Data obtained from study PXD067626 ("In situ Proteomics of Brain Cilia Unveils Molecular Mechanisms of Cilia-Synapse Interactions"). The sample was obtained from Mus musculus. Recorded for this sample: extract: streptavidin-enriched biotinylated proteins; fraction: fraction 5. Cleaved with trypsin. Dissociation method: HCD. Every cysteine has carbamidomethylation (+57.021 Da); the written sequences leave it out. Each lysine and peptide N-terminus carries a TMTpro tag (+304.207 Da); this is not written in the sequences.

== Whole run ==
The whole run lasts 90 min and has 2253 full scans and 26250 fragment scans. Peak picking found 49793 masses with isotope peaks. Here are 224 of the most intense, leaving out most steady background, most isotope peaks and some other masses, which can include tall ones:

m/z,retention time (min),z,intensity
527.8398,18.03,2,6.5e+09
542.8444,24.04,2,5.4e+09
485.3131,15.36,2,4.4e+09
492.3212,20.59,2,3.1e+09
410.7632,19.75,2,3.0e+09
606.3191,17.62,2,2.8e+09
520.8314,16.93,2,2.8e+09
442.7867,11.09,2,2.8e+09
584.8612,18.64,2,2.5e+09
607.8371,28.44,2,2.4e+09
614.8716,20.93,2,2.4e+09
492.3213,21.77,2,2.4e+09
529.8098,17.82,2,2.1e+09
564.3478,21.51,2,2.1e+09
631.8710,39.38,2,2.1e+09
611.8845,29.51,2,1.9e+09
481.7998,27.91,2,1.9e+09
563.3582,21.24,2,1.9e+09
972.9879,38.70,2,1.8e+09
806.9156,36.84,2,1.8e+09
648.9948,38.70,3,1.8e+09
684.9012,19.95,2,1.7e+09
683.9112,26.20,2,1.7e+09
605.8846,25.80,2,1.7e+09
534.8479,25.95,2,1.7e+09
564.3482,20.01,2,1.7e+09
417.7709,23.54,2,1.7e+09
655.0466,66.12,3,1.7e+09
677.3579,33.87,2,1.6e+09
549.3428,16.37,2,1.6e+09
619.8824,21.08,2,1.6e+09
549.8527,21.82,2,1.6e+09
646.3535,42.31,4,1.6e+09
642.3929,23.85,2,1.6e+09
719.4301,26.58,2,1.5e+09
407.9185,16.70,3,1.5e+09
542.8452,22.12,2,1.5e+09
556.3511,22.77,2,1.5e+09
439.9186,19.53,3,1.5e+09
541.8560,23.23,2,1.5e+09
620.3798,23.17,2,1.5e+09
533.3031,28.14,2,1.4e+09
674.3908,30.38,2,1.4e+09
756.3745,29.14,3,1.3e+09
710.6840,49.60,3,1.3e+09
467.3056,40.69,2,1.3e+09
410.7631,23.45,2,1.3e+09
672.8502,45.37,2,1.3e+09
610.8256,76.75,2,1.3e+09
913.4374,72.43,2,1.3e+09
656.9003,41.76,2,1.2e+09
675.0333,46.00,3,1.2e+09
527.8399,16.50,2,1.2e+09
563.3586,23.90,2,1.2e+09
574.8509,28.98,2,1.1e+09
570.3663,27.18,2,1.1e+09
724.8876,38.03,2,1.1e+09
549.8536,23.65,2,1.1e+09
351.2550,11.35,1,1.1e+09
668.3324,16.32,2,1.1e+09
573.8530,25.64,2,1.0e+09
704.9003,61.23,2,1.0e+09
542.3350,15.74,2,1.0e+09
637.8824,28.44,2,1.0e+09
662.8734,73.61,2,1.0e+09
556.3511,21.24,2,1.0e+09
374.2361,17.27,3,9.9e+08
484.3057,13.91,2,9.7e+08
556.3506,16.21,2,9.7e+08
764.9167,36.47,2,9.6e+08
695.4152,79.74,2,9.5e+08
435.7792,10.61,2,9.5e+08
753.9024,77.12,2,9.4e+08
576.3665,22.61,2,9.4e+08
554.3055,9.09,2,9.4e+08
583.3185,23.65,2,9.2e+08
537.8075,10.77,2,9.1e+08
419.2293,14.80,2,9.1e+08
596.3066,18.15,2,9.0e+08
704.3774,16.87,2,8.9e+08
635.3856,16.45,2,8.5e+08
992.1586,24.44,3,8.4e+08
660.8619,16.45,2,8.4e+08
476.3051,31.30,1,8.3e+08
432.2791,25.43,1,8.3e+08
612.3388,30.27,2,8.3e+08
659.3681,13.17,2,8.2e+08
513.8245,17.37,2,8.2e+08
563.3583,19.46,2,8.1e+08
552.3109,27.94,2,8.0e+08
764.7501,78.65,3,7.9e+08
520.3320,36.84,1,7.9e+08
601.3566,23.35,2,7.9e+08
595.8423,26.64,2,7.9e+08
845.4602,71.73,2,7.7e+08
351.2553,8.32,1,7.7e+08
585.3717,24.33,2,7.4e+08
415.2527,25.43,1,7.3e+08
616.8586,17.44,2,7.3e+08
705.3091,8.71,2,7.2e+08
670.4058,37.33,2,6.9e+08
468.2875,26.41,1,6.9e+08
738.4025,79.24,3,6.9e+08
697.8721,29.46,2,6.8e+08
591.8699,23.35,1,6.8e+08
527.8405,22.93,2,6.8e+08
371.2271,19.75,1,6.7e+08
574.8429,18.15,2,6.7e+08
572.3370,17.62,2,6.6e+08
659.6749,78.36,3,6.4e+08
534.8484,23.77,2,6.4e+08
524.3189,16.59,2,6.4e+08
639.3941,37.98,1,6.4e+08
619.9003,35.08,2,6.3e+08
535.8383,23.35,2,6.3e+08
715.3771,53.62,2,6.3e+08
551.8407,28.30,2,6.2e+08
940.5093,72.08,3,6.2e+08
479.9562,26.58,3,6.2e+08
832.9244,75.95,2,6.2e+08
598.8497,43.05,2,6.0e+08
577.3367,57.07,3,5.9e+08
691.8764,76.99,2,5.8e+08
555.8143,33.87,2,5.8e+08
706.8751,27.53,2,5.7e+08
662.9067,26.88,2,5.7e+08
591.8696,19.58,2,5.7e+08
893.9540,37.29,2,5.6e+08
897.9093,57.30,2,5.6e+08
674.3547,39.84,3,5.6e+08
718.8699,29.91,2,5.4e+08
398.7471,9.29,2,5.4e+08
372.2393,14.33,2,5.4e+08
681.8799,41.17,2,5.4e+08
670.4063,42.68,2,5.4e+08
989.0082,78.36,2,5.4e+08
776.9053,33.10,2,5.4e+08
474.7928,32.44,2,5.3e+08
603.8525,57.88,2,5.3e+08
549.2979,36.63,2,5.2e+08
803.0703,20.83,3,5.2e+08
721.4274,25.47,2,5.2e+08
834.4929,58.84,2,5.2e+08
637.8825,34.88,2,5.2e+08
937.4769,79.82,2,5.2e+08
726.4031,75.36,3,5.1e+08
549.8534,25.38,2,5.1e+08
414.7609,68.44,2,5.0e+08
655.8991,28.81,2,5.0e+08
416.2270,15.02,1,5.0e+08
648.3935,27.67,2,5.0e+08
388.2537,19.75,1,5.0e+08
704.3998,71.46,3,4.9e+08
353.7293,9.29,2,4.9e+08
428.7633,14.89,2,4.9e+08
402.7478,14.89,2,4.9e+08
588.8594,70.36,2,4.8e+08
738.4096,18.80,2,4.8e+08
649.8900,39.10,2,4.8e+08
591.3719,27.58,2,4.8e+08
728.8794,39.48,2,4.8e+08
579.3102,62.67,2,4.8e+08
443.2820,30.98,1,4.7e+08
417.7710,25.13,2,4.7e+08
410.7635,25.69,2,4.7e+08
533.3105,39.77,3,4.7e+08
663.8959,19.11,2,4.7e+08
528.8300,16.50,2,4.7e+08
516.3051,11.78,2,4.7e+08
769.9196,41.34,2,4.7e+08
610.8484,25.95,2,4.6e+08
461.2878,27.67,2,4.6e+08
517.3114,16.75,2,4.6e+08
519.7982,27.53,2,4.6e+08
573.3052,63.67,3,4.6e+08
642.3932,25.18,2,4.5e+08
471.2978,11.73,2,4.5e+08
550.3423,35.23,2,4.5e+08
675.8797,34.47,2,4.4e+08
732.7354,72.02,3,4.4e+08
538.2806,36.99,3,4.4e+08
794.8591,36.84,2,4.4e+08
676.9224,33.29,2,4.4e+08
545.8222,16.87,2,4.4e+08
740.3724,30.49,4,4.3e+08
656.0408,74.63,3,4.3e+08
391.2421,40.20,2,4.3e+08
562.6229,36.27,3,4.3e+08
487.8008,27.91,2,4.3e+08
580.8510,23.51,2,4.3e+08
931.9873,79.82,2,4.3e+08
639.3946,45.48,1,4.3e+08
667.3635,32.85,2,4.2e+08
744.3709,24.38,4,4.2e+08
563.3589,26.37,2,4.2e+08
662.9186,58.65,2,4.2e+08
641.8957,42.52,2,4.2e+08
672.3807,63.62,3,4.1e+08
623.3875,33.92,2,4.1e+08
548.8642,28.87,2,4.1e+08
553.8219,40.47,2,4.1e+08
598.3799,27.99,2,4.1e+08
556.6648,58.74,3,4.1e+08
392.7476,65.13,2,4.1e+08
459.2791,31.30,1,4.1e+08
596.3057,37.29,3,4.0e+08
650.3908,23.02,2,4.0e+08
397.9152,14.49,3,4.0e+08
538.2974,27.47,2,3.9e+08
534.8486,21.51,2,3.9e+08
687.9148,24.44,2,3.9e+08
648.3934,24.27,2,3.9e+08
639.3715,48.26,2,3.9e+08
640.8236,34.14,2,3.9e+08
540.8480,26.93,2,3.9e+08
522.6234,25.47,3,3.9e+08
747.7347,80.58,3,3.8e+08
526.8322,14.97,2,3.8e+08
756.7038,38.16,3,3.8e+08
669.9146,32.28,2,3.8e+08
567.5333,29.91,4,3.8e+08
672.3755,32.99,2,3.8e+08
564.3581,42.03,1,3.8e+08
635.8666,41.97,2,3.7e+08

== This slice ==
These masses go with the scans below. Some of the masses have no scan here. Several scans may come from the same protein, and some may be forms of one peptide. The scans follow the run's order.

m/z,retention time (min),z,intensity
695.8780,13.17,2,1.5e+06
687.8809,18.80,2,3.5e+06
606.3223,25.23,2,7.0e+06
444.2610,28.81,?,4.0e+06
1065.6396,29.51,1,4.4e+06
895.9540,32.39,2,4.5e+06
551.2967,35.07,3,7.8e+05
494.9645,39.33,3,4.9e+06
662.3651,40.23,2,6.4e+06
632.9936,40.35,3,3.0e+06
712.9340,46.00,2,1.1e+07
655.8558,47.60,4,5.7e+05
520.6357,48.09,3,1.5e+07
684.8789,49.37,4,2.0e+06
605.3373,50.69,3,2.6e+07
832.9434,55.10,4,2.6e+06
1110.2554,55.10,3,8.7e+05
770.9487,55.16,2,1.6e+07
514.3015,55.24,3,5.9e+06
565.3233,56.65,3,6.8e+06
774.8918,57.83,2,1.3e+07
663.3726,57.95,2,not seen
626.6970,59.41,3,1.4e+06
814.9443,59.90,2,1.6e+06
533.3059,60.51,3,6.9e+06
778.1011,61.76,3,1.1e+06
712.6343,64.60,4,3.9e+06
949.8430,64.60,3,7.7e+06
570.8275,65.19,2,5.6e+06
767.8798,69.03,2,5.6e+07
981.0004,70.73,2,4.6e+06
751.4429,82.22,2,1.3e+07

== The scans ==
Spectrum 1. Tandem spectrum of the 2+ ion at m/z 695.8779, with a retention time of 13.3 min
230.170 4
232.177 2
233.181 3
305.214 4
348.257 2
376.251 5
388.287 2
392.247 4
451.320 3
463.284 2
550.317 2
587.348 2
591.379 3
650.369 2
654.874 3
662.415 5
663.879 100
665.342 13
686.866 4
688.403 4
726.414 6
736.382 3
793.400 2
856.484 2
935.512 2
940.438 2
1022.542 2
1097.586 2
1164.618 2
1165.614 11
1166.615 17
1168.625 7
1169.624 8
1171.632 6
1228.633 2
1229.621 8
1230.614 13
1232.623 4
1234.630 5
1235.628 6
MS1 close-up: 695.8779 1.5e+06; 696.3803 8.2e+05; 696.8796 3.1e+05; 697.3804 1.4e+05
Proposed peptide: SASDAGM(ox)K
Confidence: 90%
Could also be: none
From: Lysophosphatidylserine lipase ABHD12 (Abhd12, Q99LR1)
Explained peaks:
- 451.32: y1 +K
- 726.41: y4 +AGM(ox)
- 392.25: b1 +S
- 463.28: b2 +A
- 550.32: b3 +S
- 665.34: b4 +D
- 736.38: b5 +A
- 793.40: b6 +G
- 940.44: b7 +M(ox)
- 591.38: y3-CH4SO
- 662.42: y4-CH4SO
- 935.51: y7-CH4SO
- 663.88: p-CH4SO++
- 305.21: tag ion

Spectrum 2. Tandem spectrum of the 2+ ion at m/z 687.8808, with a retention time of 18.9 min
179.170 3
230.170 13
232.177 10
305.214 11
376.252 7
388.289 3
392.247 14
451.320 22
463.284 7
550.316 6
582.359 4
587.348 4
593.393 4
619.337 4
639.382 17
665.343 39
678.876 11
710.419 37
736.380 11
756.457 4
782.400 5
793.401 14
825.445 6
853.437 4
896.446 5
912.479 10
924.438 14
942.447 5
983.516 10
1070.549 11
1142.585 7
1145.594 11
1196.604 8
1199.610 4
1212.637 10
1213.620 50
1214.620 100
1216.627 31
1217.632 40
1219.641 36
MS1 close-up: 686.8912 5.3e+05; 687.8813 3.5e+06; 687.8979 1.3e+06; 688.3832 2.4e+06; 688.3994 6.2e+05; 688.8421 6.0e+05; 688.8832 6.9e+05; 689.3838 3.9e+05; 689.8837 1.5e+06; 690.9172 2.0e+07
Compared with scan 1, this peptide measures about 15.99 Da lighter. The peaks in common include that scan's b1, b2, b3, b4, b5, b6 and y1. Moved by the same mass: scan 1's b7 to 924.44, y4 to 710.42.
Proposed peptide: SASDAGMK
Confidence: 99%
Could also be: none
From: Lysophosphatidylserine lipase ABHD12 (Abhd12, Q99LR1)
Explained peaks:
- 451.32: y1 +K
- 582.36: y2 +M
- 639.38: y3 +G
- 710.42: y4 +A
- 825.45: y5 +D
- 912.48: y6 +S
- 983.52: y7 +A
- 392.25: b1 +S
- 463.28: b2 +A
- 550.32: b3 +S
- 665.34: b4 +D
- 736.38: b5 +A
- 793.40: b6 +G
- 924.44: b7 +M
- 896.45: a7
- 678.88: p-H2O++
- 305.21: tag ion

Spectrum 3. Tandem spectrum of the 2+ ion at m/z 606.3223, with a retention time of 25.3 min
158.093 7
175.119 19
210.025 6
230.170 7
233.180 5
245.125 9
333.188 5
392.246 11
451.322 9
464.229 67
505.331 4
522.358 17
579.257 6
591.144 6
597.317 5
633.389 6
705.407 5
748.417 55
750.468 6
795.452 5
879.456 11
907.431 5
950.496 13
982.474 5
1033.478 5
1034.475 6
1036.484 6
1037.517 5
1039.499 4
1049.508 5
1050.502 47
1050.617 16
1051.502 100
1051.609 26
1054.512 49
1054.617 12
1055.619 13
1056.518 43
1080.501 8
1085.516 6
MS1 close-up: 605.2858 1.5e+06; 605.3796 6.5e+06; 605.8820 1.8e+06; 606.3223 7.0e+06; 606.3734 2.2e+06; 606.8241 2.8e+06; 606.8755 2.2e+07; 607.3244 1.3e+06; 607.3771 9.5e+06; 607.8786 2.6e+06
Proposed peptide: SLQDMASR
Confidence: 99%
Could also be: none
From: COP9 signalosome complex subunit 3 (Cops3, O88543)
Explained peaks:
- 175.12: y1 +R
- 333.19: y3 +AS
- 464.23: y4 +M
- 579.26: y5 +D
- 392.25: b1 +S
- 505.33: b2 +L
- 633.39: b3 +Q
- 748.42: b4 +D
- 879.46: b5 +M
- 950.50: b6 +A
- 1037.52: b7 +S
- 158.09: y1-NH3
- 245.13: y2-NH3
- 597.32: p-H2O++

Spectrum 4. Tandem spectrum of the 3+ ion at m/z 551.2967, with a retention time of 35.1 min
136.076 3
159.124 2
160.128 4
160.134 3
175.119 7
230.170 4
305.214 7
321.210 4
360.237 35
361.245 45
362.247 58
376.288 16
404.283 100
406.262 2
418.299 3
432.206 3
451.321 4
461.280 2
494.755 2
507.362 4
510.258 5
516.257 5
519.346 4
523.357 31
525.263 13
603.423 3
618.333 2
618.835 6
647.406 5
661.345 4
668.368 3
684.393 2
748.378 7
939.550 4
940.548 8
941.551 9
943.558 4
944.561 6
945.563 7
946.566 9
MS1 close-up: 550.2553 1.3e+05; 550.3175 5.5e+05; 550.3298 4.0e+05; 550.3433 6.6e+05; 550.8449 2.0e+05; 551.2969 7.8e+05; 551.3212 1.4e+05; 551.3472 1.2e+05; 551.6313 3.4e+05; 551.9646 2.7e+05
Proposed peptide: TLQEQSGAMNIR
Confidence: 90%
Could also be: none
From: Vacuolar protein sorting-associated protein 52 homolog (Vps52, Q8C754)
Explained peaks:
- 175.12: y1 +R
- 661.35: y6
- 748.38: y7 +S
- 406.26: b1 +T
- 519.35: b2 +L
- 647.41: b3 +Q
- 516.26: y4-NH3
- 305.21: tag ion

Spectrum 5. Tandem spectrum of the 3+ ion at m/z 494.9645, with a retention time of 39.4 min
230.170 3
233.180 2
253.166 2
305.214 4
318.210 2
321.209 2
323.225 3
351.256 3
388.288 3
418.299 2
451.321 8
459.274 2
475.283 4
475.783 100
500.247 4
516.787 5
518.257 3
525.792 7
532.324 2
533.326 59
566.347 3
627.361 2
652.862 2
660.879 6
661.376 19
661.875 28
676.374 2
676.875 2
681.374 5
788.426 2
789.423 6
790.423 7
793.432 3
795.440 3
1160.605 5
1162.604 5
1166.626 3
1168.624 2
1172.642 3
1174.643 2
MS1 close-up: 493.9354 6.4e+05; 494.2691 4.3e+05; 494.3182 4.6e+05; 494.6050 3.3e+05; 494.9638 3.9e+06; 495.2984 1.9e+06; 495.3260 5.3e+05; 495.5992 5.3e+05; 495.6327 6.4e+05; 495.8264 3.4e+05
Proposed peptide: LDLRDDK
Confidence: 90%
Could also be: none
From: Ras-related C3 botulinum toxin substrate 1 (Rac1, P63001) (or a close relative)
Explained peaks:
- 451.32: y1 +K
- 566.35: y2 +D
- 681.37: y3 +D
- 475.78: y5++ +LR
- 418.30: b1 +L
- 533.33: b2 +D
- 459.27: b5++ +LRD
- 516.79: b6++ +D
- 500.25: internal DLRD
- 305.21: tag ion

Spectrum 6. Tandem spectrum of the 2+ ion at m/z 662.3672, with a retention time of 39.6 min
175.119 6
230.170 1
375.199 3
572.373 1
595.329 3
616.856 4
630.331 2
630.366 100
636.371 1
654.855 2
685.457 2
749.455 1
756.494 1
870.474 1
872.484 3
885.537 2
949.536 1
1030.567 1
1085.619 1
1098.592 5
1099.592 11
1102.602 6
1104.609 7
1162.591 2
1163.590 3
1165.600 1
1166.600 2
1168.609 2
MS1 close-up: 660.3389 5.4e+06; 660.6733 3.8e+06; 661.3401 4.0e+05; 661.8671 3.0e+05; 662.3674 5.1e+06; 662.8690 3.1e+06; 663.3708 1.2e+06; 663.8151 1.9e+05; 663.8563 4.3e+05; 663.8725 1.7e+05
Proposed peptide: M(ox)ALLAEAER
Confidence: 85%
Could also be: something unlisted (15%)
From: Alpha-soluble NSF attachment protein (Napa, Q9DB05)
Explained peaks:
- 175.12: y1 +R
- 375.20: y3 +AE
- 872.48: y8
- 636.37: b3 +M(ox)AL
- 749.46: b4 +L
- 949.54: b6 +AE
- 572.37: b3-CH4SO
- 685.46: b4-CH4SO
- 756.49: b5-CH4SO
- 885.54: b6-CH4SO
- 1085.62: b8-CH4SO
- 630.37: p-CH4SO++

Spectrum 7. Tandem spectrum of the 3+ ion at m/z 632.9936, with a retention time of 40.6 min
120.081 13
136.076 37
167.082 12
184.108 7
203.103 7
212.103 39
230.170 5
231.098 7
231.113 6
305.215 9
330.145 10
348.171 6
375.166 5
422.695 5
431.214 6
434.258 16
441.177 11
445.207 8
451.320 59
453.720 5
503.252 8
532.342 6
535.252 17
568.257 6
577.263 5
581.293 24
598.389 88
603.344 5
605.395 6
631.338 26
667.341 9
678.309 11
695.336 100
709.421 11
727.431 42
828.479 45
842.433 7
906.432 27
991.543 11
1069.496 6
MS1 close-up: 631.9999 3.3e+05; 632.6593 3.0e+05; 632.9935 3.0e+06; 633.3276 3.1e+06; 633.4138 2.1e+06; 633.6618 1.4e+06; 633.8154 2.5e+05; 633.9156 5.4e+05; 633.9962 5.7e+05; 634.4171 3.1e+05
Proposed peptide: EM(ox)NPNYTEFK
Confidence: 99%
Could also be: none
From: Glycogen synthase kinase-3 beta (Gsk3b, Q9WV60) (or a close relative)
Explained peaks:
- 451.32: y1 +K
- 598.39: y2 +F
- 727.43: y3 +E
- 828.48: y4 +T
- 991.54: y5 +Y
- 434.26: b1 +E
- 581.29: b2 +M(ox)
- 695.34: b3 +N
- 906.43: b5 +PN
- 1069.50: b6 +Y
- 709.42: y3-H2O
- 631.34: b3-CH4SO
- 678.31: b3-NH3
- 842.43: b5-CH4SO
- 667.34: a3
- 184.11: internal NP-CO
- 203.10: internal TE-CO
- 212.10: internal NP
- 231.10: internal TE
- 375.17: internal PNY
- 120.08: immonium F
- 136.08: immonium Y
- 305.22: tag ion

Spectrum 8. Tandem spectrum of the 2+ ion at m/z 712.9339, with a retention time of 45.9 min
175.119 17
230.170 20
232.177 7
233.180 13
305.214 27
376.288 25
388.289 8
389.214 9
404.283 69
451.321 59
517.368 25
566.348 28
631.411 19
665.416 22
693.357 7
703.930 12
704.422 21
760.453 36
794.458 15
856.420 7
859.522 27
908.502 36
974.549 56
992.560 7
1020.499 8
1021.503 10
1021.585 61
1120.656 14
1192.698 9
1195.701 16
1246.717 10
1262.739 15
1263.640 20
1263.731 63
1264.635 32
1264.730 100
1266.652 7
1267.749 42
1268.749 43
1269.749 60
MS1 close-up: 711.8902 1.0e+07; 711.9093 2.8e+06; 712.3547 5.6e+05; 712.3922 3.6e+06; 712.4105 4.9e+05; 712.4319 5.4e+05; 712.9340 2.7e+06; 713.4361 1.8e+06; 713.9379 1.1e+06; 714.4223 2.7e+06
Proposed peptide: VLNEVDK
Confidence: 99%
Could also be: none
From: Oxysterol-binding protein-related protein 1 (Osbpl1a, Q91XL9)
Explained peaks:
- 451.32: y1 +K
- 566.35: y2 +D
- 665.42: y3 +V
- 794.46: y4 +E
- 908.50: y5 +N
- 1021.59: y6 +L
- 404.28: b1 +V
- 517.37: b2 +L
- 631.41: b3 +N
- 760.45: b4 +E
- 859.52: b5 +V
- 974.55: b6 +D
- 376.29: a1
- 703.93: p-H2O++
- 704.42: p-NH3++
- 305.21: tag ion

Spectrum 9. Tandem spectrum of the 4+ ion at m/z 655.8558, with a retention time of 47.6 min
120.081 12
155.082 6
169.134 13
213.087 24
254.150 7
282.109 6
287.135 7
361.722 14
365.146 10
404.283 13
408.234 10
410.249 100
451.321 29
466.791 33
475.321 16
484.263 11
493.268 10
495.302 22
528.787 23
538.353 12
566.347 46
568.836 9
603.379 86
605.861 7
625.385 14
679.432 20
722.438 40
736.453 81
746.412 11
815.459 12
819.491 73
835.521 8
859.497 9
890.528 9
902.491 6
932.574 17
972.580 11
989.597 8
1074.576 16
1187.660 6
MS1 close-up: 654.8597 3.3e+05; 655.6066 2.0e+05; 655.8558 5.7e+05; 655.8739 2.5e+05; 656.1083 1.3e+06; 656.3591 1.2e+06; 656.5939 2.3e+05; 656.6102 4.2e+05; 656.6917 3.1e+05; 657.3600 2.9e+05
Proposed peptide: VAQPDSTALEGATGQAPPSSK
Confidence: 99%
Could also be: none
From: CaM kinase-like vesicle-associated protein (Camkv, Q3UHL1)
Explained peaks:
- 451.32: y1 +K
- 538.35: y2 +S
- 625.39: y3 +S
- 722.44: y4 +P
- 361.72: y4++
- 819.49: y5 +P
- 410.25: y5++
- 890.53: y6 +A
- 404.28: b1 +V
- 475.32: b2 +A
- 603.38: b3 +Q
- 815.46: b5 +PD
- 902.49: b6 +S
- 1074.58: b8 +TA
- 1187.66: b9 +L
- 213.09: internal PD
- 287.14: internal TGQ

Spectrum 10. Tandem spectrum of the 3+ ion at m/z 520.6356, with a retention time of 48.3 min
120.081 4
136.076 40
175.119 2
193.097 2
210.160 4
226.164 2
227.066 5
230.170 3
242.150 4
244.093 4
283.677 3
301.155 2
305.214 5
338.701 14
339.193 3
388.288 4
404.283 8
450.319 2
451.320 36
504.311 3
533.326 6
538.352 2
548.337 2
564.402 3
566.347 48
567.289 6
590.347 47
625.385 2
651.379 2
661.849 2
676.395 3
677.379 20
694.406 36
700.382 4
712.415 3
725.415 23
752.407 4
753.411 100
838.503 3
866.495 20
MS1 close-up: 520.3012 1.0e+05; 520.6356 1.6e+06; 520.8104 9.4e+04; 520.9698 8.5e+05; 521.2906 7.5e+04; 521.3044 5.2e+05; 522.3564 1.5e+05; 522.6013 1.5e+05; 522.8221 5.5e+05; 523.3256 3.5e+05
Proposed peptide: VEGYIQDK
Confidence: 99%
Could also be: none
From: Oxysterol-binding protein-related protein 1 (Osbpl1a, Q91XL9) (or a close relative)
Explained peaks:
- 451.32: y1 +K
- 226.16: y1++
- 566.35: y2 +D
- 283.68: y2++
- 694.41: y3 +Q
- 404.28: b1 +V
- 533.33: b2 +E
- 590.35: b3 +G
- 753.41: b4 +Y
- 866.50: b5 +I
- 548.34: y2-H2O
- 676.40: y3-H2O
- 677.38: y3-NH3
- 338.70: y3-H2O++
- 339.19: y3-NH3++
- 725.42: a4
- 838.50: a5
- 242.15: internal IQ
- 244.09: internal QD
- 136.08: immonium Y
- 305.21: tag ion

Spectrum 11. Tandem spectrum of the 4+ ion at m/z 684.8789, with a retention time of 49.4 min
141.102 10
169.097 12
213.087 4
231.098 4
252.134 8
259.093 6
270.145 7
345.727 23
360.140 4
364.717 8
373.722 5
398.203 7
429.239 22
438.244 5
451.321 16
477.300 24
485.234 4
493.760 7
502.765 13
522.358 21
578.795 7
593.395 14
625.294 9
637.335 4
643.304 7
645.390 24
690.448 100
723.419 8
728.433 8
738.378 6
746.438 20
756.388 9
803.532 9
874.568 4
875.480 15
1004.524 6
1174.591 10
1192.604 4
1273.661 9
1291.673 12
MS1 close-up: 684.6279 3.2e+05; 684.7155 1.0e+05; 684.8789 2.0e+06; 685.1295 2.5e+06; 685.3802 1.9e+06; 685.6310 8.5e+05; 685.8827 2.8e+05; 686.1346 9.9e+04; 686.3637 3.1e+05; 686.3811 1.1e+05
Proposed peptide: ATPATEESTVPATQSSALPAAK
Confidence: 99%
Could also be: none
From: CaM kinase-like vesicle-associated protein (Camkv, Q3UHL1)
Explained peaks:
- 451.32: y1 +K
- 522.36: y2 +A
- 593.40: y3 +A
- 690.45: y4 +P
- 345.73: y4++
- 803.53: y5 +L
- 874.57: y6 +A
- 723.42: y12++
- 477.30: b2 +AT
- 645.39: b4 +PA
- 746.44: b5 +T
- 875.48: b6 +E
- 1004.52: b7 +E
- 1192.60: b9 +ST
- 1291.67: b10 +V
- 728.43: b5-H2O
- 1174.59: b9-H2O
- 1273.66: b10-H2O
- 141.10: internal PA-CO
- 169.10: internal PA
- 213.09: internal TE-H2O
- 231.10: internal TE
- 252.13: internal TPA-H2O
- 259.09: internal EE
- 270.15: internal TPA
- 360.14: internal TEE
- 398.20: internal PATQ
- 485.23: internal PATQS

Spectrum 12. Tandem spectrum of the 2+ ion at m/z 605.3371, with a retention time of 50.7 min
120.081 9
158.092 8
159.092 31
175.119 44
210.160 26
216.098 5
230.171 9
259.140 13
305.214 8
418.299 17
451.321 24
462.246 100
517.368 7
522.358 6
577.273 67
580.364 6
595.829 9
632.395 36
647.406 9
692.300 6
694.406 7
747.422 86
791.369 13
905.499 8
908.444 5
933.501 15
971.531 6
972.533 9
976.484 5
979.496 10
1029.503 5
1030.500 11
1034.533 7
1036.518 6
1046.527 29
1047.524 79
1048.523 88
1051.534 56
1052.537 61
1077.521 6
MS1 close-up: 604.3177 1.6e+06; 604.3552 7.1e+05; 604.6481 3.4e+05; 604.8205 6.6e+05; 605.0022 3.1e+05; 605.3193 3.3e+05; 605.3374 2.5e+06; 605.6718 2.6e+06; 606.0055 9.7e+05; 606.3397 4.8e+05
Proposed peptide: LVDDWTR via the M+1 peak
Confidence: 99%
Could also be: none
From: Serine/threonine-protein kinase WNK3 (Wnk3, Q80XP9)
Explained peaks:
- 175.12: y1 +R
- 462.25: y3 +WT
- 577.27: y4 +D
- 692.30: y5 +D
- 791.37: y6 +V
- 418.30: b1 +L
- 517.37: b2 +V
- 632.40: b3 +D
- 747.42: b4 +D
- 933.50: b5 +W
- 158.09: y1-NH3
- 259.14: y2-NH3
- 595.83: p-H2O++
- 159.09: immonium W
- 305.21: tag ion

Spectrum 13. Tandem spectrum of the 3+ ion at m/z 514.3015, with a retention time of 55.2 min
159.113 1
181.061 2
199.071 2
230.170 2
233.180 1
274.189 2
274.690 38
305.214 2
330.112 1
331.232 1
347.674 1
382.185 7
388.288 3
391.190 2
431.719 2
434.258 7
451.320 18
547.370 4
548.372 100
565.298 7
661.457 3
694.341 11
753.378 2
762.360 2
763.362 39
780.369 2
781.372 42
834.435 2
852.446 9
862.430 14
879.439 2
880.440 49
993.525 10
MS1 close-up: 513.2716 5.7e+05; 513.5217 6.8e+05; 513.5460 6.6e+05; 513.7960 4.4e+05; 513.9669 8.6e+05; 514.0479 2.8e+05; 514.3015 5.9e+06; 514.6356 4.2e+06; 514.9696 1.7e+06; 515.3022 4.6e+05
Proposed peptide: EMESVIPK
Confidence: 99%
Could also be: none
From: Oxysterol-binding protein-related protein 1 (Osbpl1a, Q91XL9)
Explained peaks:
- 451.32: y1 +K
- 548.37: y2 +P
- 274.69: y2++
- 661.46: y3 +I
- 331.23: y3++
- 434.26: b1 +E
- 565.30: b2 +M
- 694.34: b3 +E
- 781.37: b4 +S
- 880.44: b5 +V
- 993.53: b6 +I
- 763.36: b4-H2O
- 862.43: b5-H2O
- 753.38: a4
- 852.45: a5
- 305.21: tag ion

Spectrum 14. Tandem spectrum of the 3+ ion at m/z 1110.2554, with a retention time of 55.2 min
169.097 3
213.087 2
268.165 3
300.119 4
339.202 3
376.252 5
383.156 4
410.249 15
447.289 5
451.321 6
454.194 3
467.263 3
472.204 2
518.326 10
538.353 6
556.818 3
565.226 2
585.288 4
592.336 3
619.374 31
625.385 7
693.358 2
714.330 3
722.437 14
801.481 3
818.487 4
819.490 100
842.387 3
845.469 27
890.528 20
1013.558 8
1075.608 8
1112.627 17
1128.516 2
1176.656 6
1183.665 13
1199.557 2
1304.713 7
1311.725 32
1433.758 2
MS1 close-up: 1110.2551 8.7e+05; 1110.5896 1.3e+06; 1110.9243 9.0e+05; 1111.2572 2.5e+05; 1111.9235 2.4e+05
Compared with scan 9, the neutral mass is about 708.35 Da heavier. Shared peaks include that scan's y1, y2, y3, y4, y5, y5++ and y6. Moved by the same mass: that scan's b1 to 1112.63 (b9 here), b2 to 1183.67 (b10 here), b3 to 1311.73 (b11 here).
Proposed peptide: AAATPEPAVAQPDSTALEGATGQAPPSSK
Confidence: 99%
Could also be: none
From: CaM kinase-like vesicle-associated protein (Camkv, Q3UHL1)
Explained peaks:
- 451.32: y1 +K
- 538.35: y2 +S
- 625.39: y3 +S
- 722.44: y4 +P
- 819.49: y5 +P
- 410.25: y5++
- 890.53: y6 +A
- 1075.61: y8 +GQ
- 1176.66: y9 +T
- 1304.71: y11 +GA
- 1433.76: y12 +E
- 376.25: b1 +A
- 447.29: b2 +A
- 518.33: b3 +A
- 619.37: b4 +T
- 845.47: b6 +PE
- 1013.56: b8 +PA
- 1112.63: b9 +V
- 1183.67: b10 +A
- 1311.73: b11 +Q
- 801.48: y5-H2O
- 169.10: internal PA
- 213.09: internal PD
- 268.17: internal PAV
- 300.12: internal PDS
- 339.20: internal PAVA
- 467.26: internal PAVAQ
- 472.20: internal PDSTA
- 585.29: internal PDSTAL

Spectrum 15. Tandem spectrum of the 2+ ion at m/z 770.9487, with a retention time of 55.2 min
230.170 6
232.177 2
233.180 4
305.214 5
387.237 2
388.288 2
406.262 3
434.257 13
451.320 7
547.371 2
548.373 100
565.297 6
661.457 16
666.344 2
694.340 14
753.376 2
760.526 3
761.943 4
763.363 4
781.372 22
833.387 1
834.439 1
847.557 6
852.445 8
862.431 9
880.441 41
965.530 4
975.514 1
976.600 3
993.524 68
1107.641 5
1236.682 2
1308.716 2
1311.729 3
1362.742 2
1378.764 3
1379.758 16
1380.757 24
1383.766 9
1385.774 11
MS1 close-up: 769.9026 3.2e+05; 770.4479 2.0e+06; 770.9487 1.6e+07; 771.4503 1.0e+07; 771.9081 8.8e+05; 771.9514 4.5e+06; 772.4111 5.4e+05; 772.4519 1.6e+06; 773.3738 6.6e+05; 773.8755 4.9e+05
The same neutral mass as scan 13, in a different charge state and at about the same time. The peaks in common include scan 13's b2, b3, b4, b5, b6, y1, y2 and y3.
Proposed peptide: EMESVIPK
Confidence: 99%
Could also be: none
From: Oxysterol-binding protein-related protein 1 (Osbpl1a, Q91XL9)
Explained peaks:
- 451.32: y1 +K
- 548.37: y2 +P
- 661.46: y3 +I
- 760.53: y4 +V
- 847.56: y5 +S
- 976.60: y6 +E
- 1107.64: y7 +M
- 434.26: b1 +E
- 565.30: b2 +M
- 694.34: b3 +E
- 781.37: b4 +S
- 880.44: b5 +V
- 993.52: b6 +I
- 763.36: b4-H2O
- 862.43: b5-H2O
- 975.51: b6-H2O
- 406.26: a1
- 666.34: a3
- 753.38: a4
- 852.45: a5
- 965.53: a6
- 761.94: p-H2O++
- 305.21: tag ion

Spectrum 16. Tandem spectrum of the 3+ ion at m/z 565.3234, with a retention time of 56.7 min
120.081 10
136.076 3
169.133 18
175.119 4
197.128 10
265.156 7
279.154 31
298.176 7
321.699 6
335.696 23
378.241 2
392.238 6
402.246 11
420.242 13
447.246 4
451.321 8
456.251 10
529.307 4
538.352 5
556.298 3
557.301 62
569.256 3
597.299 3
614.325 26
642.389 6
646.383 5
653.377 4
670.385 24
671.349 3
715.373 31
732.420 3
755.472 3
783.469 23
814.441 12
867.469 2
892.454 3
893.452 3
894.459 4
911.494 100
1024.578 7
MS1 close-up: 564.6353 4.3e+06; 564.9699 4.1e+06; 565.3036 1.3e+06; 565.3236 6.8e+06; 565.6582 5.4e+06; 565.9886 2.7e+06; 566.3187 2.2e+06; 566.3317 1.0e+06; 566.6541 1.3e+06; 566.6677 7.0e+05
Proposed peptide: DHLLPVTPDNIR
Confidence: 99%
Could also be: none
From: Inter-alpha-trypsin inhibitor heavy chain H5 (Itih5, Q8BJD1)
Explained peaks:
- 175.12: y1 +R
- 402.25: y3 +NI
- 614.33: y5 +PD
- 715.37: y6 +T
- 814.44: y7 +V
- 911.49: y8 +P
- 456.25: y8++
- 1024.58: y9 +L
- 420.24: b1 +D
- 557.30: b2 +H
- 279.15: b2++
- 670.39: b3 +L
- 335.70: b3++
- 783.47: b4 +L
- 392.24: b4++
- 597.30: y5-NH3
- 894.46: y8-NH3
- 447.25: y8-H2O++
- 529.31: a2
- 642.39: a3
- 755.47: a4
- 169.13: internal PV-CO
- 197.13: internal PV
- 298.18: internal PVT

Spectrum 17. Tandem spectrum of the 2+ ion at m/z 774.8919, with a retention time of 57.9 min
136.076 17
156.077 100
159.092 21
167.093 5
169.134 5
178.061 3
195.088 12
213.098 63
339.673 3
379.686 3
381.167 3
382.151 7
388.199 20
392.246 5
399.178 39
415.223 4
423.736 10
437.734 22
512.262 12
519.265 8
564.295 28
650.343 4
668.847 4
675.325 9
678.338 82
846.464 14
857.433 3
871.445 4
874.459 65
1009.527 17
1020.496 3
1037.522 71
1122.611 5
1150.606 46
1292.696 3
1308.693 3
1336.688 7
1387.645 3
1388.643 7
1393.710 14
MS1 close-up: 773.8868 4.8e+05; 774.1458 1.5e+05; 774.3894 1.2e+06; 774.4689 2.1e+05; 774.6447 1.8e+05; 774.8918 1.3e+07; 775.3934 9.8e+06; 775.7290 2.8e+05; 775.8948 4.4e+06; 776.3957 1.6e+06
Proposed peptide: SGDNPVYIWGH
Confidence: 99%
Could also be: none
From: Lysophosphatidylserine lipase ABHD12 (Abhd12, Q99LR1)
Explained peaks:
- 156.08: y1 +H
- 213.10: y2 +G
- 399.18: y3 +W
- 512.26: y4 +I
- 675.33: y5 +Y
- 871.45: y7 +PV
- 392.25: b1 +S
- 564.30: b3 +GD
- 678.34: b4 +N
- 874.46: b6 +PV
- 1037.52: b7 +Y
- 1150.61: b8 +I
- 1336.69: b9 +W
- 1393.71: b10 +G
- 195.09: y2-H2O
- 381.17: y3-H2O
- 857.43: b6-NH3
- 1020.50: b7-NH3
- 650.34: a4
- 846.46: a6
- 1009.53: a7
- 1122.61: a8
- 1308.69: a9
- 136.08: immonium Y
- 159.09: immonium W

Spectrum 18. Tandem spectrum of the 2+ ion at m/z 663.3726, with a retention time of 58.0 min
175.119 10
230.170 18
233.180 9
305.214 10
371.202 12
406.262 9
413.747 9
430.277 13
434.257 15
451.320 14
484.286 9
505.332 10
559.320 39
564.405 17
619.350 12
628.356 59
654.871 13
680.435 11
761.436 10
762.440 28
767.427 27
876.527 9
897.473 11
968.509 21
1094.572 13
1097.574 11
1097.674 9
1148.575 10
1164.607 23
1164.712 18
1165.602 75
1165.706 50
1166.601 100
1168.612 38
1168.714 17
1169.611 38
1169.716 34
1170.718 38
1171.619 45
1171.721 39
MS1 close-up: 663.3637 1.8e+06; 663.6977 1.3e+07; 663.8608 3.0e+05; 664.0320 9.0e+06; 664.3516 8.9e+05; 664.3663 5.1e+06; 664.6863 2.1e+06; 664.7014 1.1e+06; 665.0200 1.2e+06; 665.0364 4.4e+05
Proposed peptide: TVFDEAIRA
Confidence: 75%
Could also be: something unlisted (25%)
From: Ras-related C3 botulinum toxin substrate 1 (Rac1, P63001) (or a close relative), if the peptide is right
Explained peaks:
- 430.28: y4
- 559.32: y5 +E
- 406.26: b1 +T
- 505.33: b2 +V
- 767.43: b4 +FD
- 305.21: tag ion

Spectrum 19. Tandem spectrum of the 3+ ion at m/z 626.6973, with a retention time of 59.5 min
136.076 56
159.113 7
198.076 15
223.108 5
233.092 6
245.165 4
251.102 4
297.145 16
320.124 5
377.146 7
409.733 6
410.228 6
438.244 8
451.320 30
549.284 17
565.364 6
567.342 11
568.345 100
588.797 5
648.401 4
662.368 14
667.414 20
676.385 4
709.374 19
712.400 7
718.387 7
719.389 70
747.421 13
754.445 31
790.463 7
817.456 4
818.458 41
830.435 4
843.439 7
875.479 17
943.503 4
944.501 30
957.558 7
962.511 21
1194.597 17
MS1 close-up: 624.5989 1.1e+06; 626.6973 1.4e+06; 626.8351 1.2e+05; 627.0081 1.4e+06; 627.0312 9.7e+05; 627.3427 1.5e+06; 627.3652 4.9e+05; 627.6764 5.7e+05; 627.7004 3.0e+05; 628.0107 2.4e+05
Proposed peptide: ELEAPILVPHTAQR
Confidence: 60%
Could also be: something unlisted (40%)
From: Vacuolar protein sorting-associated protein 52 homolog (Vps52, Q8C754), if the peptide is right
Explained peaks:
- 709.37: y6
- 676.39: b3 +ELE
- 747.42: b4 +A
- 957.56: b6 +PI
- 648.40: a3

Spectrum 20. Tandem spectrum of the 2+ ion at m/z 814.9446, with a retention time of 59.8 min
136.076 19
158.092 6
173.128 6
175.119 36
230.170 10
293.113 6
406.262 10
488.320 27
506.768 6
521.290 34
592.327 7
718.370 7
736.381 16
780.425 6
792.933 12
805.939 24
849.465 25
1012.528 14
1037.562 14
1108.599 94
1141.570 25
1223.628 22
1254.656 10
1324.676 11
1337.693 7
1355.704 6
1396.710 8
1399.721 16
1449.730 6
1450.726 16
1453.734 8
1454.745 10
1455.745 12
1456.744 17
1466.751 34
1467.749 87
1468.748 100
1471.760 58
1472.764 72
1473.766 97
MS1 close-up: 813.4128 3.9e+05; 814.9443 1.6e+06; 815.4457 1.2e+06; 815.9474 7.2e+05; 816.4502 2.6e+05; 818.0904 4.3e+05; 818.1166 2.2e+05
Proposed peptide: TDAGSLYELTVR
Confidence: 99%
Could also be: none
From: F-box only protein 2 (Fbxo2, Q80UW2)
Explained peaks:
- 175.12: y1 +R
- 488.32: y4 +LTV
- 780.43: y6 +YE
- 1037.56: y9 +GSL
- 1108.60: y10 +A
- 1223.63: y11 +D
- 406.26: b1 +T
- 521.29: b2 +D
- 592.33: b3 +A
- 736.38: b5 +GS
- 849.47: b6 +L
- 1012.53: b7 +Y
- 1141.57: b8 +E
- 1254.66: b9 +L
- 1355.70: b10 +T
- 158.09: y1-NH3
- 718.37: b5-H2O
- 1337.69: b10-H2O
- 805.94: p-H2O++
- 293.11: internal YE
- 136.08: immonium Y

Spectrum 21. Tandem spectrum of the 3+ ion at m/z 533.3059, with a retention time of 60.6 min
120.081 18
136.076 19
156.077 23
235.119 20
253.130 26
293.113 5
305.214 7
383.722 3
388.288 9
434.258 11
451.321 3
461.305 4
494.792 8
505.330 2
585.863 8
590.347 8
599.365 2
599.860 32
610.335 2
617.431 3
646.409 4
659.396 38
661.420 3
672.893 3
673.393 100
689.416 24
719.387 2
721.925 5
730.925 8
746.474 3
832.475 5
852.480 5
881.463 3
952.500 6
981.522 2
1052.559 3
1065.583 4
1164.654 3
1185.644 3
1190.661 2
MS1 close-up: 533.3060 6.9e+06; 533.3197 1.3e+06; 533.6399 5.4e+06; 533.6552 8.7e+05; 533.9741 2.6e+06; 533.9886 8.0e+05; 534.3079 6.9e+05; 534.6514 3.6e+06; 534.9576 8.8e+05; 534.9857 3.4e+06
Proposed peptide: EVLADRPLFPH
Confidence: 99%
Could also be: none
From: Heterogeneous nuclear ribonucleoprotein U (Hnrnpu, Q8VEK3)
Explained peaks:
- 156.08: y1 +H
- 253.13: y2 +P
- 610.34: y5 +PLF
- 383.72: y6++ +R
- 881.46: y7 +D
- 952.50: y8 +A
- 1065.58: y9 +L
- 1164.65: y10 +V
- 434.26: b1 +E
- 646.41: b3 +VL
- 832.48: b5 +AD
- 494.79: b6++ +R
- 599.86: b8++ +PL
- 673.39: b9++ +F
- 721.93: b10++ +P
- 235.12: y2-H2O
- 505.33: a2
- 120.08: immonium F
- 305.21: tag ion

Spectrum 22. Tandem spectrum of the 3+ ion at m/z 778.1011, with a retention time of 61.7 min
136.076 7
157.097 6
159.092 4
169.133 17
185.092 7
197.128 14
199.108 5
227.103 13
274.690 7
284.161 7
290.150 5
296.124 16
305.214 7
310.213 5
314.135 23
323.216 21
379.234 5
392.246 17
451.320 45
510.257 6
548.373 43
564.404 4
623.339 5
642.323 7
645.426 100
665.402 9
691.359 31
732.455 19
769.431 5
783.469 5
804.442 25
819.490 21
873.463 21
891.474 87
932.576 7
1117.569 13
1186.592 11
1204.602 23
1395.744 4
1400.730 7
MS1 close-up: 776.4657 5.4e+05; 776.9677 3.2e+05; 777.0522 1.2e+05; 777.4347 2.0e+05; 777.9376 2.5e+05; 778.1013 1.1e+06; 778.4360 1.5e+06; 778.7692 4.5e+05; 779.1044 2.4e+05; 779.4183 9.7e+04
Proposed peptide: SPSDLSPESPVLSSPPK
Confidence: 99%
Could also be: none
From: Stathmin-3 (Stmn3, O70166)
Explained peaks:
- 451.32: y1 +K
- 548.37: y2 +P
- 274.69: y2++
- 645.43: y3 +P
- 323.22: y3++
- 732.46: y4 +S
- 819.49: y5 +S
- 932.58: y6 +L
- 392.25: b1 +S
- 691.36: b4 +PSD
- 804.44: b5 +L
- 891.47: b6 +S
- 1117.57: b8 +PE
- 1204.60: b9 +S
- 1400.73: b11 +PV
- 873.46: b6-H2O
- 1186.59: b9-H2O
- 157.10: internal PS-CO
- 169.13: internal PV-CO
- 185.09: internal PS
- 197.13: internal PV
- 199.11: internal PE-CO
- 227.10: internal PE
- 284.16: internal SPV
- 296.12: internal SPE-H2O
- 310.21: internal PVL
- 314.14: internal SPE
- 510.26: internal PESPV
- 623.34: internal PESPVL
- 305.21: tag ion

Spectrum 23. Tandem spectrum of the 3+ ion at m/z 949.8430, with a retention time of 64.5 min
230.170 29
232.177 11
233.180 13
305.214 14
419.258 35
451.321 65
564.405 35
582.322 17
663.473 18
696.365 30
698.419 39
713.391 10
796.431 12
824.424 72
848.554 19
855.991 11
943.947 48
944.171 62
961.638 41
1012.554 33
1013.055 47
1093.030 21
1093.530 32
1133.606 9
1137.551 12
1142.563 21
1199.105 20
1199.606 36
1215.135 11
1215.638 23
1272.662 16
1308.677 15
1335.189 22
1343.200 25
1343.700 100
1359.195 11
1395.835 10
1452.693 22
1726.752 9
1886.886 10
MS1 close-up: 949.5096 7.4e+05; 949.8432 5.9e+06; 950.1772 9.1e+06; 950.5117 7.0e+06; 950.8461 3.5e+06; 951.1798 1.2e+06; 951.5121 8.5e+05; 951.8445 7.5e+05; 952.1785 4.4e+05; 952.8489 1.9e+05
Proposed peptide: NYNQPSEVTDRYDLGQVIK
Confidence: 99%
Could also be: none
From: CaM kinase-like vesicle-associated protein (Camkv, Q3UHL1)
Explained peaks:
- 451.32: y1 +K
- 564.41: y2 +I
- 663.47: y3 +V
- 848.55: y5 +GQ
- 961.64: y6 +L
- 1395.84: y9 +RYD
- 698.42: y9++
- 855.99: y12++ +VTD
- 1012.55: y15++ +PSE
- 1133.61: y17++ +NQ
- 1215.14: y18++ +Y
- 419.26: b1 +N
- 582.32: b2 +Y
- 696.37: b3 +N
- 824.42: b4 +Q
- 1137.55: b7 +PSE
- 1452.69: b10 +VTD
- 1886.89: b13 +RYD
- 943.95: b13++
- 1093.03: b16++ +LGQ
- 1142.56: b17++ +V
- 1199.11: b18++ +I
- 796.43: a4
- 944.17: p-NH3+++
- 305.21: tag ion
- 1013.06: y15++ isotope
- 1093.53: b16++ isotope
- 1199.61: b18++ isotope
- 1215.64: y18++ isotope

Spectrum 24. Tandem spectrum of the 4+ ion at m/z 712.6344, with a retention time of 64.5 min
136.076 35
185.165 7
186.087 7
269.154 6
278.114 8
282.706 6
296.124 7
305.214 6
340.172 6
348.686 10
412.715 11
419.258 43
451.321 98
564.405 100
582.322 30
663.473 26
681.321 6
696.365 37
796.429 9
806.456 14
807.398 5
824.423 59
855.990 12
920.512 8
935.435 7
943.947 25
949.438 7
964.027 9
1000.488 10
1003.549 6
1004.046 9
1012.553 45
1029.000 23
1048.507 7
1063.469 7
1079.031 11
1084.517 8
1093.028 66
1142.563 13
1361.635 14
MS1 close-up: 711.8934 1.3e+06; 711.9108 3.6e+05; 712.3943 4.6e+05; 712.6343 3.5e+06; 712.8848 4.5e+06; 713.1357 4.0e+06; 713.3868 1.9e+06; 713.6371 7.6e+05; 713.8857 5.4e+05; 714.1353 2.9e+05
Same neutral mass as scan 23, at another charge and at about the same time. Shared peaks include that scan's b13++, b16++, b17++, y1, y2, y3, y12++ and y15++.
Proposed peptide: NYNQPSEVTDRYDLGQVIK
Confidence: 99%
Could also be: none
From: CaM kinase-like vesicle-associated protein (Camkv, Q3UHL1)
Explained peaks:
- 451.32: y1 +K
- 564.41: y2 +I
- 282.71: y2++
- 663.47: y3 +V
- 806.46: y11++
- 855.99: y12++ +V
- 920.51: y13++ +E
- 964.03: y14++ +S
- 1012.55: y15++ +P
- 419.26: b1 +N
- 582.32: b2 +Y
- 696.37: b3 +N
- 824.42: b4 +Q
- 943.95: b13++
- 1000.49: b14++ +L
- 1029.00: b15++ +G
- 1093.03: b16++ +Q
- 1142.56: b17++ +V
- 1003.55: y15-H2O++
- 1004.05: y15-NH3++
- 807.40: b4-NH3
- 935.44: b13-NH3++
- 1084.52: b16-NH3++
- 796.43: a4
- 186.09: internal GQ
- 278.11: internal YN
- 136.08: immonium Y
- 305.21: tag ion

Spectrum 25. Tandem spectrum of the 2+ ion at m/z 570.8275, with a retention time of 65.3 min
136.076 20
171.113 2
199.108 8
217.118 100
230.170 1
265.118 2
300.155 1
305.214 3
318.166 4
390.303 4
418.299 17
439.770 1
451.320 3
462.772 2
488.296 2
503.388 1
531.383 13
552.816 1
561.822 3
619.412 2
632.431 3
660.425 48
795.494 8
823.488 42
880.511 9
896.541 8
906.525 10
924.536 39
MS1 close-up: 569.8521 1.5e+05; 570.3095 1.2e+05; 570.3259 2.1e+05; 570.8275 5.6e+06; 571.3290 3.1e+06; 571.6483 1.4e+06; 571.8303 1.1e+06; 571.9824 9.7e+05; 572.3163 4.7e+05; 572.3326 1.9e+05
Proposed peptide: LLEYTPT
Confidence: 95%
Could also be: none
From: Glycogen synthase kinase-3 beta (Gsk3b, Q9WV60) (or a close relative)
Explained peaks:
- 217.12: y2 +PT
- 318.17: y3 +T
- 418.30: b1 +L
- 531.38: b2 +L
- 660.43: b3 +E
- 823.49: b4 +Y
- 924.54: b5 +T
- 199.11: y2-H2O
- 300.16: y3-H2O
- 906.53: b5-H2O
- 390.30: a1
- 503.39: a2
- 632.43: a3
- 795.49: a4
- 896.54: a5
- 561.82: p-H2O++
- 265.12: internal YT
- 136.08: immonium Y
- 305.21: tag ion

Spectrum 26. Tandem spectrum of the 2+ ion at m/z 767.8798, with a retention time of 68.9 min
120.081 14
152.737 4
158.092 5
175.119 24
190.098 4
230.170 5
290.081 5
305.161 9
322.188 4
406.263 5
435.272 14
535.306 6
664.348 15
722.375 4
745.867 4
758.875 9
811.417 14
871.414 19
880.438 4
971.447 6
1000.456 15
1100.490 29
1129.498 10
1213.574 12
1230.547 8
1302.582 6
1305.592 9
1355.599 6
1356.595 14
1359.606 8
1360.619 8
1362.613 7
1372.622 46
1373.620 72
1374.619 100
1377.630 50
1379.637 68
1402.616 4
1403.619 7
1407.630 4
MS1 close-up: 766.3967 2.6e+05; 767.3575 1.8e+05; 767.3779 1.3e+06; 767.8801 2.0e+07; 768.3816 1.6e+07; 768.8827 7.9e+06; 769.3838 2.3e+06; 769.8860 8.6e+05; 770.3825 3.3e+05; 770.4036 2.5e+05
Proposed peptide: TEEFCEIFR
Confidence: 99%
Could also be: none
From: CaM kinase-like vesicle-associated protein (Camkv, Q3UHL1)
Explained peaks:
- 175.12: y1 +R
- 322.19: y2 +F
- 435.27: y3 +I
- 871.41: y6 +FCE
- 1000.46: y7 +E
- 1129.50: y8 +E
- 406.26: b1 +T
- 535.31: b2 +E
- 664.35: b3 +E
- 811.42: b4 +F
- 971.45: b5 +C
- 1100.49: b6 +E
- 1213.57: b7 +I
- 158.09: y1-NH3
- 305.16: y2-NH3
- 758.88: p-H2O++
- 120.08: immonium F

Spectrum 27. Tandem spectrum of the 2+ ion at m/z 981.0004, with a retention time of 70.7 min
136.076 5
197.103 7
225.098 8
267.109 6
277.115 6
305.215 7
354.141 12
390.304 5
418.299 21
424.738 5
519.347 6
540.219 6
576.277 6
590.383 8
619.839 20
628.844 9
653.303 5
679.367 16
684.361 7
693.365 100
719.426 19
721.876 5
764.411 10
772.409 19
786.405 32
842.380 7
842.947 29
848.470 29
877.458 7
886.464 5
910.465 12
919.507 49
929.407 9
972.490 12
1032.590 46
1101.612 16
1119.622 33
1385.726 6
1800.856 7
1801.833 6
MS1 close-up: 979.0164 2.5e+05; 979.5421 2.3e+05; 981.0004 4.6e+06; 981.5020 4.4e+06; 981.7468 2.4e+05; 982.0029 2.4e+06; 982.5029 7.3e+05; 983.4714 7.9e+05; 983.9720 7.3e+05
Proposed peptide: ITAEEAISHEWISGN
Confidence: 99%
Could also be: none
From: CaM kinase-like vesicle-associated protein (Camkv, Q3UHL1)
Explained peaks:
- 277.12: y3 +SGN
- 576.28: y5 +WI
- 842.38: y7 +HE
- 929.41: y8 +S
- 418.30: b1 +I
- 519.35: b2 +T
- 590.38: b3 +A
- 719.43: b4 +E
- 848.47: b5 +E
- 919.51: b6 +A
- 1032.59: b7 +I
- 1119.62: b8 +S
- 628.84: b9++ +H
- 1385.73: b10 +E
- 693.37: b10++
- 786.41: b11++ +W
- 842.95: b12++ +I
- 886.46: b13++ +S
- 1101.61: b8-H2O
- 619.84: b9-H2O++
- 684.36: b10-H2O++
- 877.46: b13-H2O++
- 390.30: a1
- 972.49: p-NH3++
- 197.10: internal SH-CO
- 225.10: internal SH
- 267.11: internal HE
- 354.14: internal SHE
- 540.22: internal SHEW
- 305.22: tag ion

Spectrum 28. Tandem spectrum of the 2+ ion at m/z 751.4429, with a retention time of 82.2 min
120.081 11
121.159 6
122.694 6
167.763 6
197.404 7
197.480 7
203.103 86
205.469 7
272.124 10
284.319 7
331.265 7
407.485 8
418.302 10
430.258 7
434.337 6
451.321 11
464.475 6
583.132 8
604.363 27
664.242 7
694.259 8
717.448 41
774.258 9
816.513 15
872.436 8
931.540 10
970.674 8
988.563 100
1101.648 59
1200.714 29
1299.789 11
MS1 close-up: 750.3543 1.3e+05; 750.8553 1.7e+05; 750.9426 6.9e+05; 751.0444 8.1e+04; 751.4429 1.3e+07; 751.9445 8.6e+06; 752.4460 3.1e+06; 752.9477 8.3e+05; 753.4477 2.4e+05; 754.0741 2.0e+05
Proposed peptide: LGELVDGLVVPS
Confidence: 99%
Could also be: none
From: Vacuolar protein sorting-associated protein 52 homolog (Vps52, Q8C754)
Explained peaks:
- 203.10: y2 +PS
- 418.30: b1 +L
- 604.36: b3 +GE
- 717.45: b4 +L
- 816.51: b5 +V
- 931.54: b6 +D
- 988.56: b7 +G
- 1101.65: b8 +L
- 1200.71: b9 +V
- 1299.79: b10 +V
- 272.12: internal VDG

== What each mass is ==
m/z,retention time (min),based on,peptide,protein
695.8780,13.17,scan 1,SASDAGM(ox)K,Abhd12
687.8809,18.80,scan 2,SASDAGMK,Abhd12
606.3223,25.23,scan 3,SLQDMASR,Cops3
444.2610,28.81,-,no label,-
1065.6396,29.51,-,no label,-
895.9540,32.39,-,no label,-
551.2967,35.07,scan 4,TLQEQSGAMNIR,Vps52
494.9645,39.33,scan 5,LDLRDDK,Rac1 (or a close relative)
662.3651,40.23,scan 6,M(ox)ALLAEAER,Napa
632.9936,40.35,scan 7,EM(ox)NPNYTEFK,Gsk3b (or a close relative)
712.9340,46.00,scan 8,VLNEVDK,Osbpl1a
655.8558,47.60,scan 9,VAQPDSTALEGATGQAPPSSK,Camkv
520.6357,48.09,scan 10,VEGYIQDK,Osbpl1a (or a close relative)
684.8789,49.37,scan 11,ATPATEESTVPATQSSALPAAK,Camkv
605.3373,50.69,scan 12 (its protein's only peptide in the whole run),LVDDWTR via the M+1 peak,Wnk3 (rests on one peptide)
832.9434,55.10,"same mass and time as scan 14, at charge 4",AAATPEPAVAQPDSTALEGATGQAPPSSK,Camkv
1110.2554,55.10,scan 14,AAATPEPAVAQPDSTALEGATGQAPPSSK,Camkv
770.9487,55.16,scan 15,EMESVIPK,Osbpl1a
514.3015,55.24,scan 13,EMESVIPK,Osbpl1a
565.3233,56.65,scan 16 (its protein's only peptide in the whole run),DHLLPVTPDNIR,Itih5 (rests on one peptide)
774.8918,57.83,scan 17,SGDNPVYIWGH,Abhd12
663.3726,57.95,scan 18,TVFDEAIRA (uncertain),"Rac1 (or a close relative), if the peptide is right"
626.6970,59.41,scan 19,ELEAPILVPHTAQR (uncertain),"Vps52, if the peptide is right"
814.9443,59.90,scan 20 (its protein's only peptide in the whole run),TDAGSLYELTVR,Fbxo2 (rests on one peptide)
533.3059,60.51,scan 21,EVLADRPLFPH,Hnrnpu
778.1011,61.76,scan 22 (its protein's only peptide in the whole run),SPSDLSPESPVLSSPPK,Stmn3 (rests on one peptide)
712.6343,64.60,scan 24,NYNQPSEVTDRYDLGQVIK,Camkv
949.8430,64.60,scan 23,NYNQPSEVTDRYDLGQVIK,Camkv
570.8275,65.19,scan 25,LLEYTPT,Gsk3b (or a close relative)
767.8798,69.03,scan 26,TEEFCEIFR,Camkv
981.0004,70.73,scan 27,ITAEEAISHEWISGN,Camkv
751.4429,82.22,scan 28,LGELVDGLVVPS,Vps52

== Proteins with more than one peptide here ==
- Scans 1, 2 and 17: 2 peptides of Lysophosphatidylserine lipase ABHD12 (Abhd12, Q99LR1). These scans cover residues 52-59 and 235-245 of its 398 residues.
- Scans 4 and 28: 2 peptides of Vacuolar protein sorting-associated protein 52 homolog (Vps52, Q8C754). These scans cover residues 146-157 and 168-179 of its 723 residues. Scan 19 may belong here too.
- Scans 7 and 25: 2 peptides of Glycogen synthase kinase-3 beta (Gsk3b, Q9WV60). These scans cover residues 283-292 and 320-326 of its 420 residues. Each could also come from a close relative.
- Scans 8, 10, 13 and 15: 3 peptides of Oxysterol-binding protein-related protein 1 (Osbpl1a, Q91XL9). These scans cover residues 756-763 and 855-869 of its 950 residues. 1 of the peptides could also come from a close relative.
- Scans 9, 11, 14, 23, 24, 26 and 27: 6 peptides of CaM kinase-like vesicle-associated protein (Camkv, Q3UHL1). These scans cover residues 13-40, 275-289 and 445-495 of its 512 residues.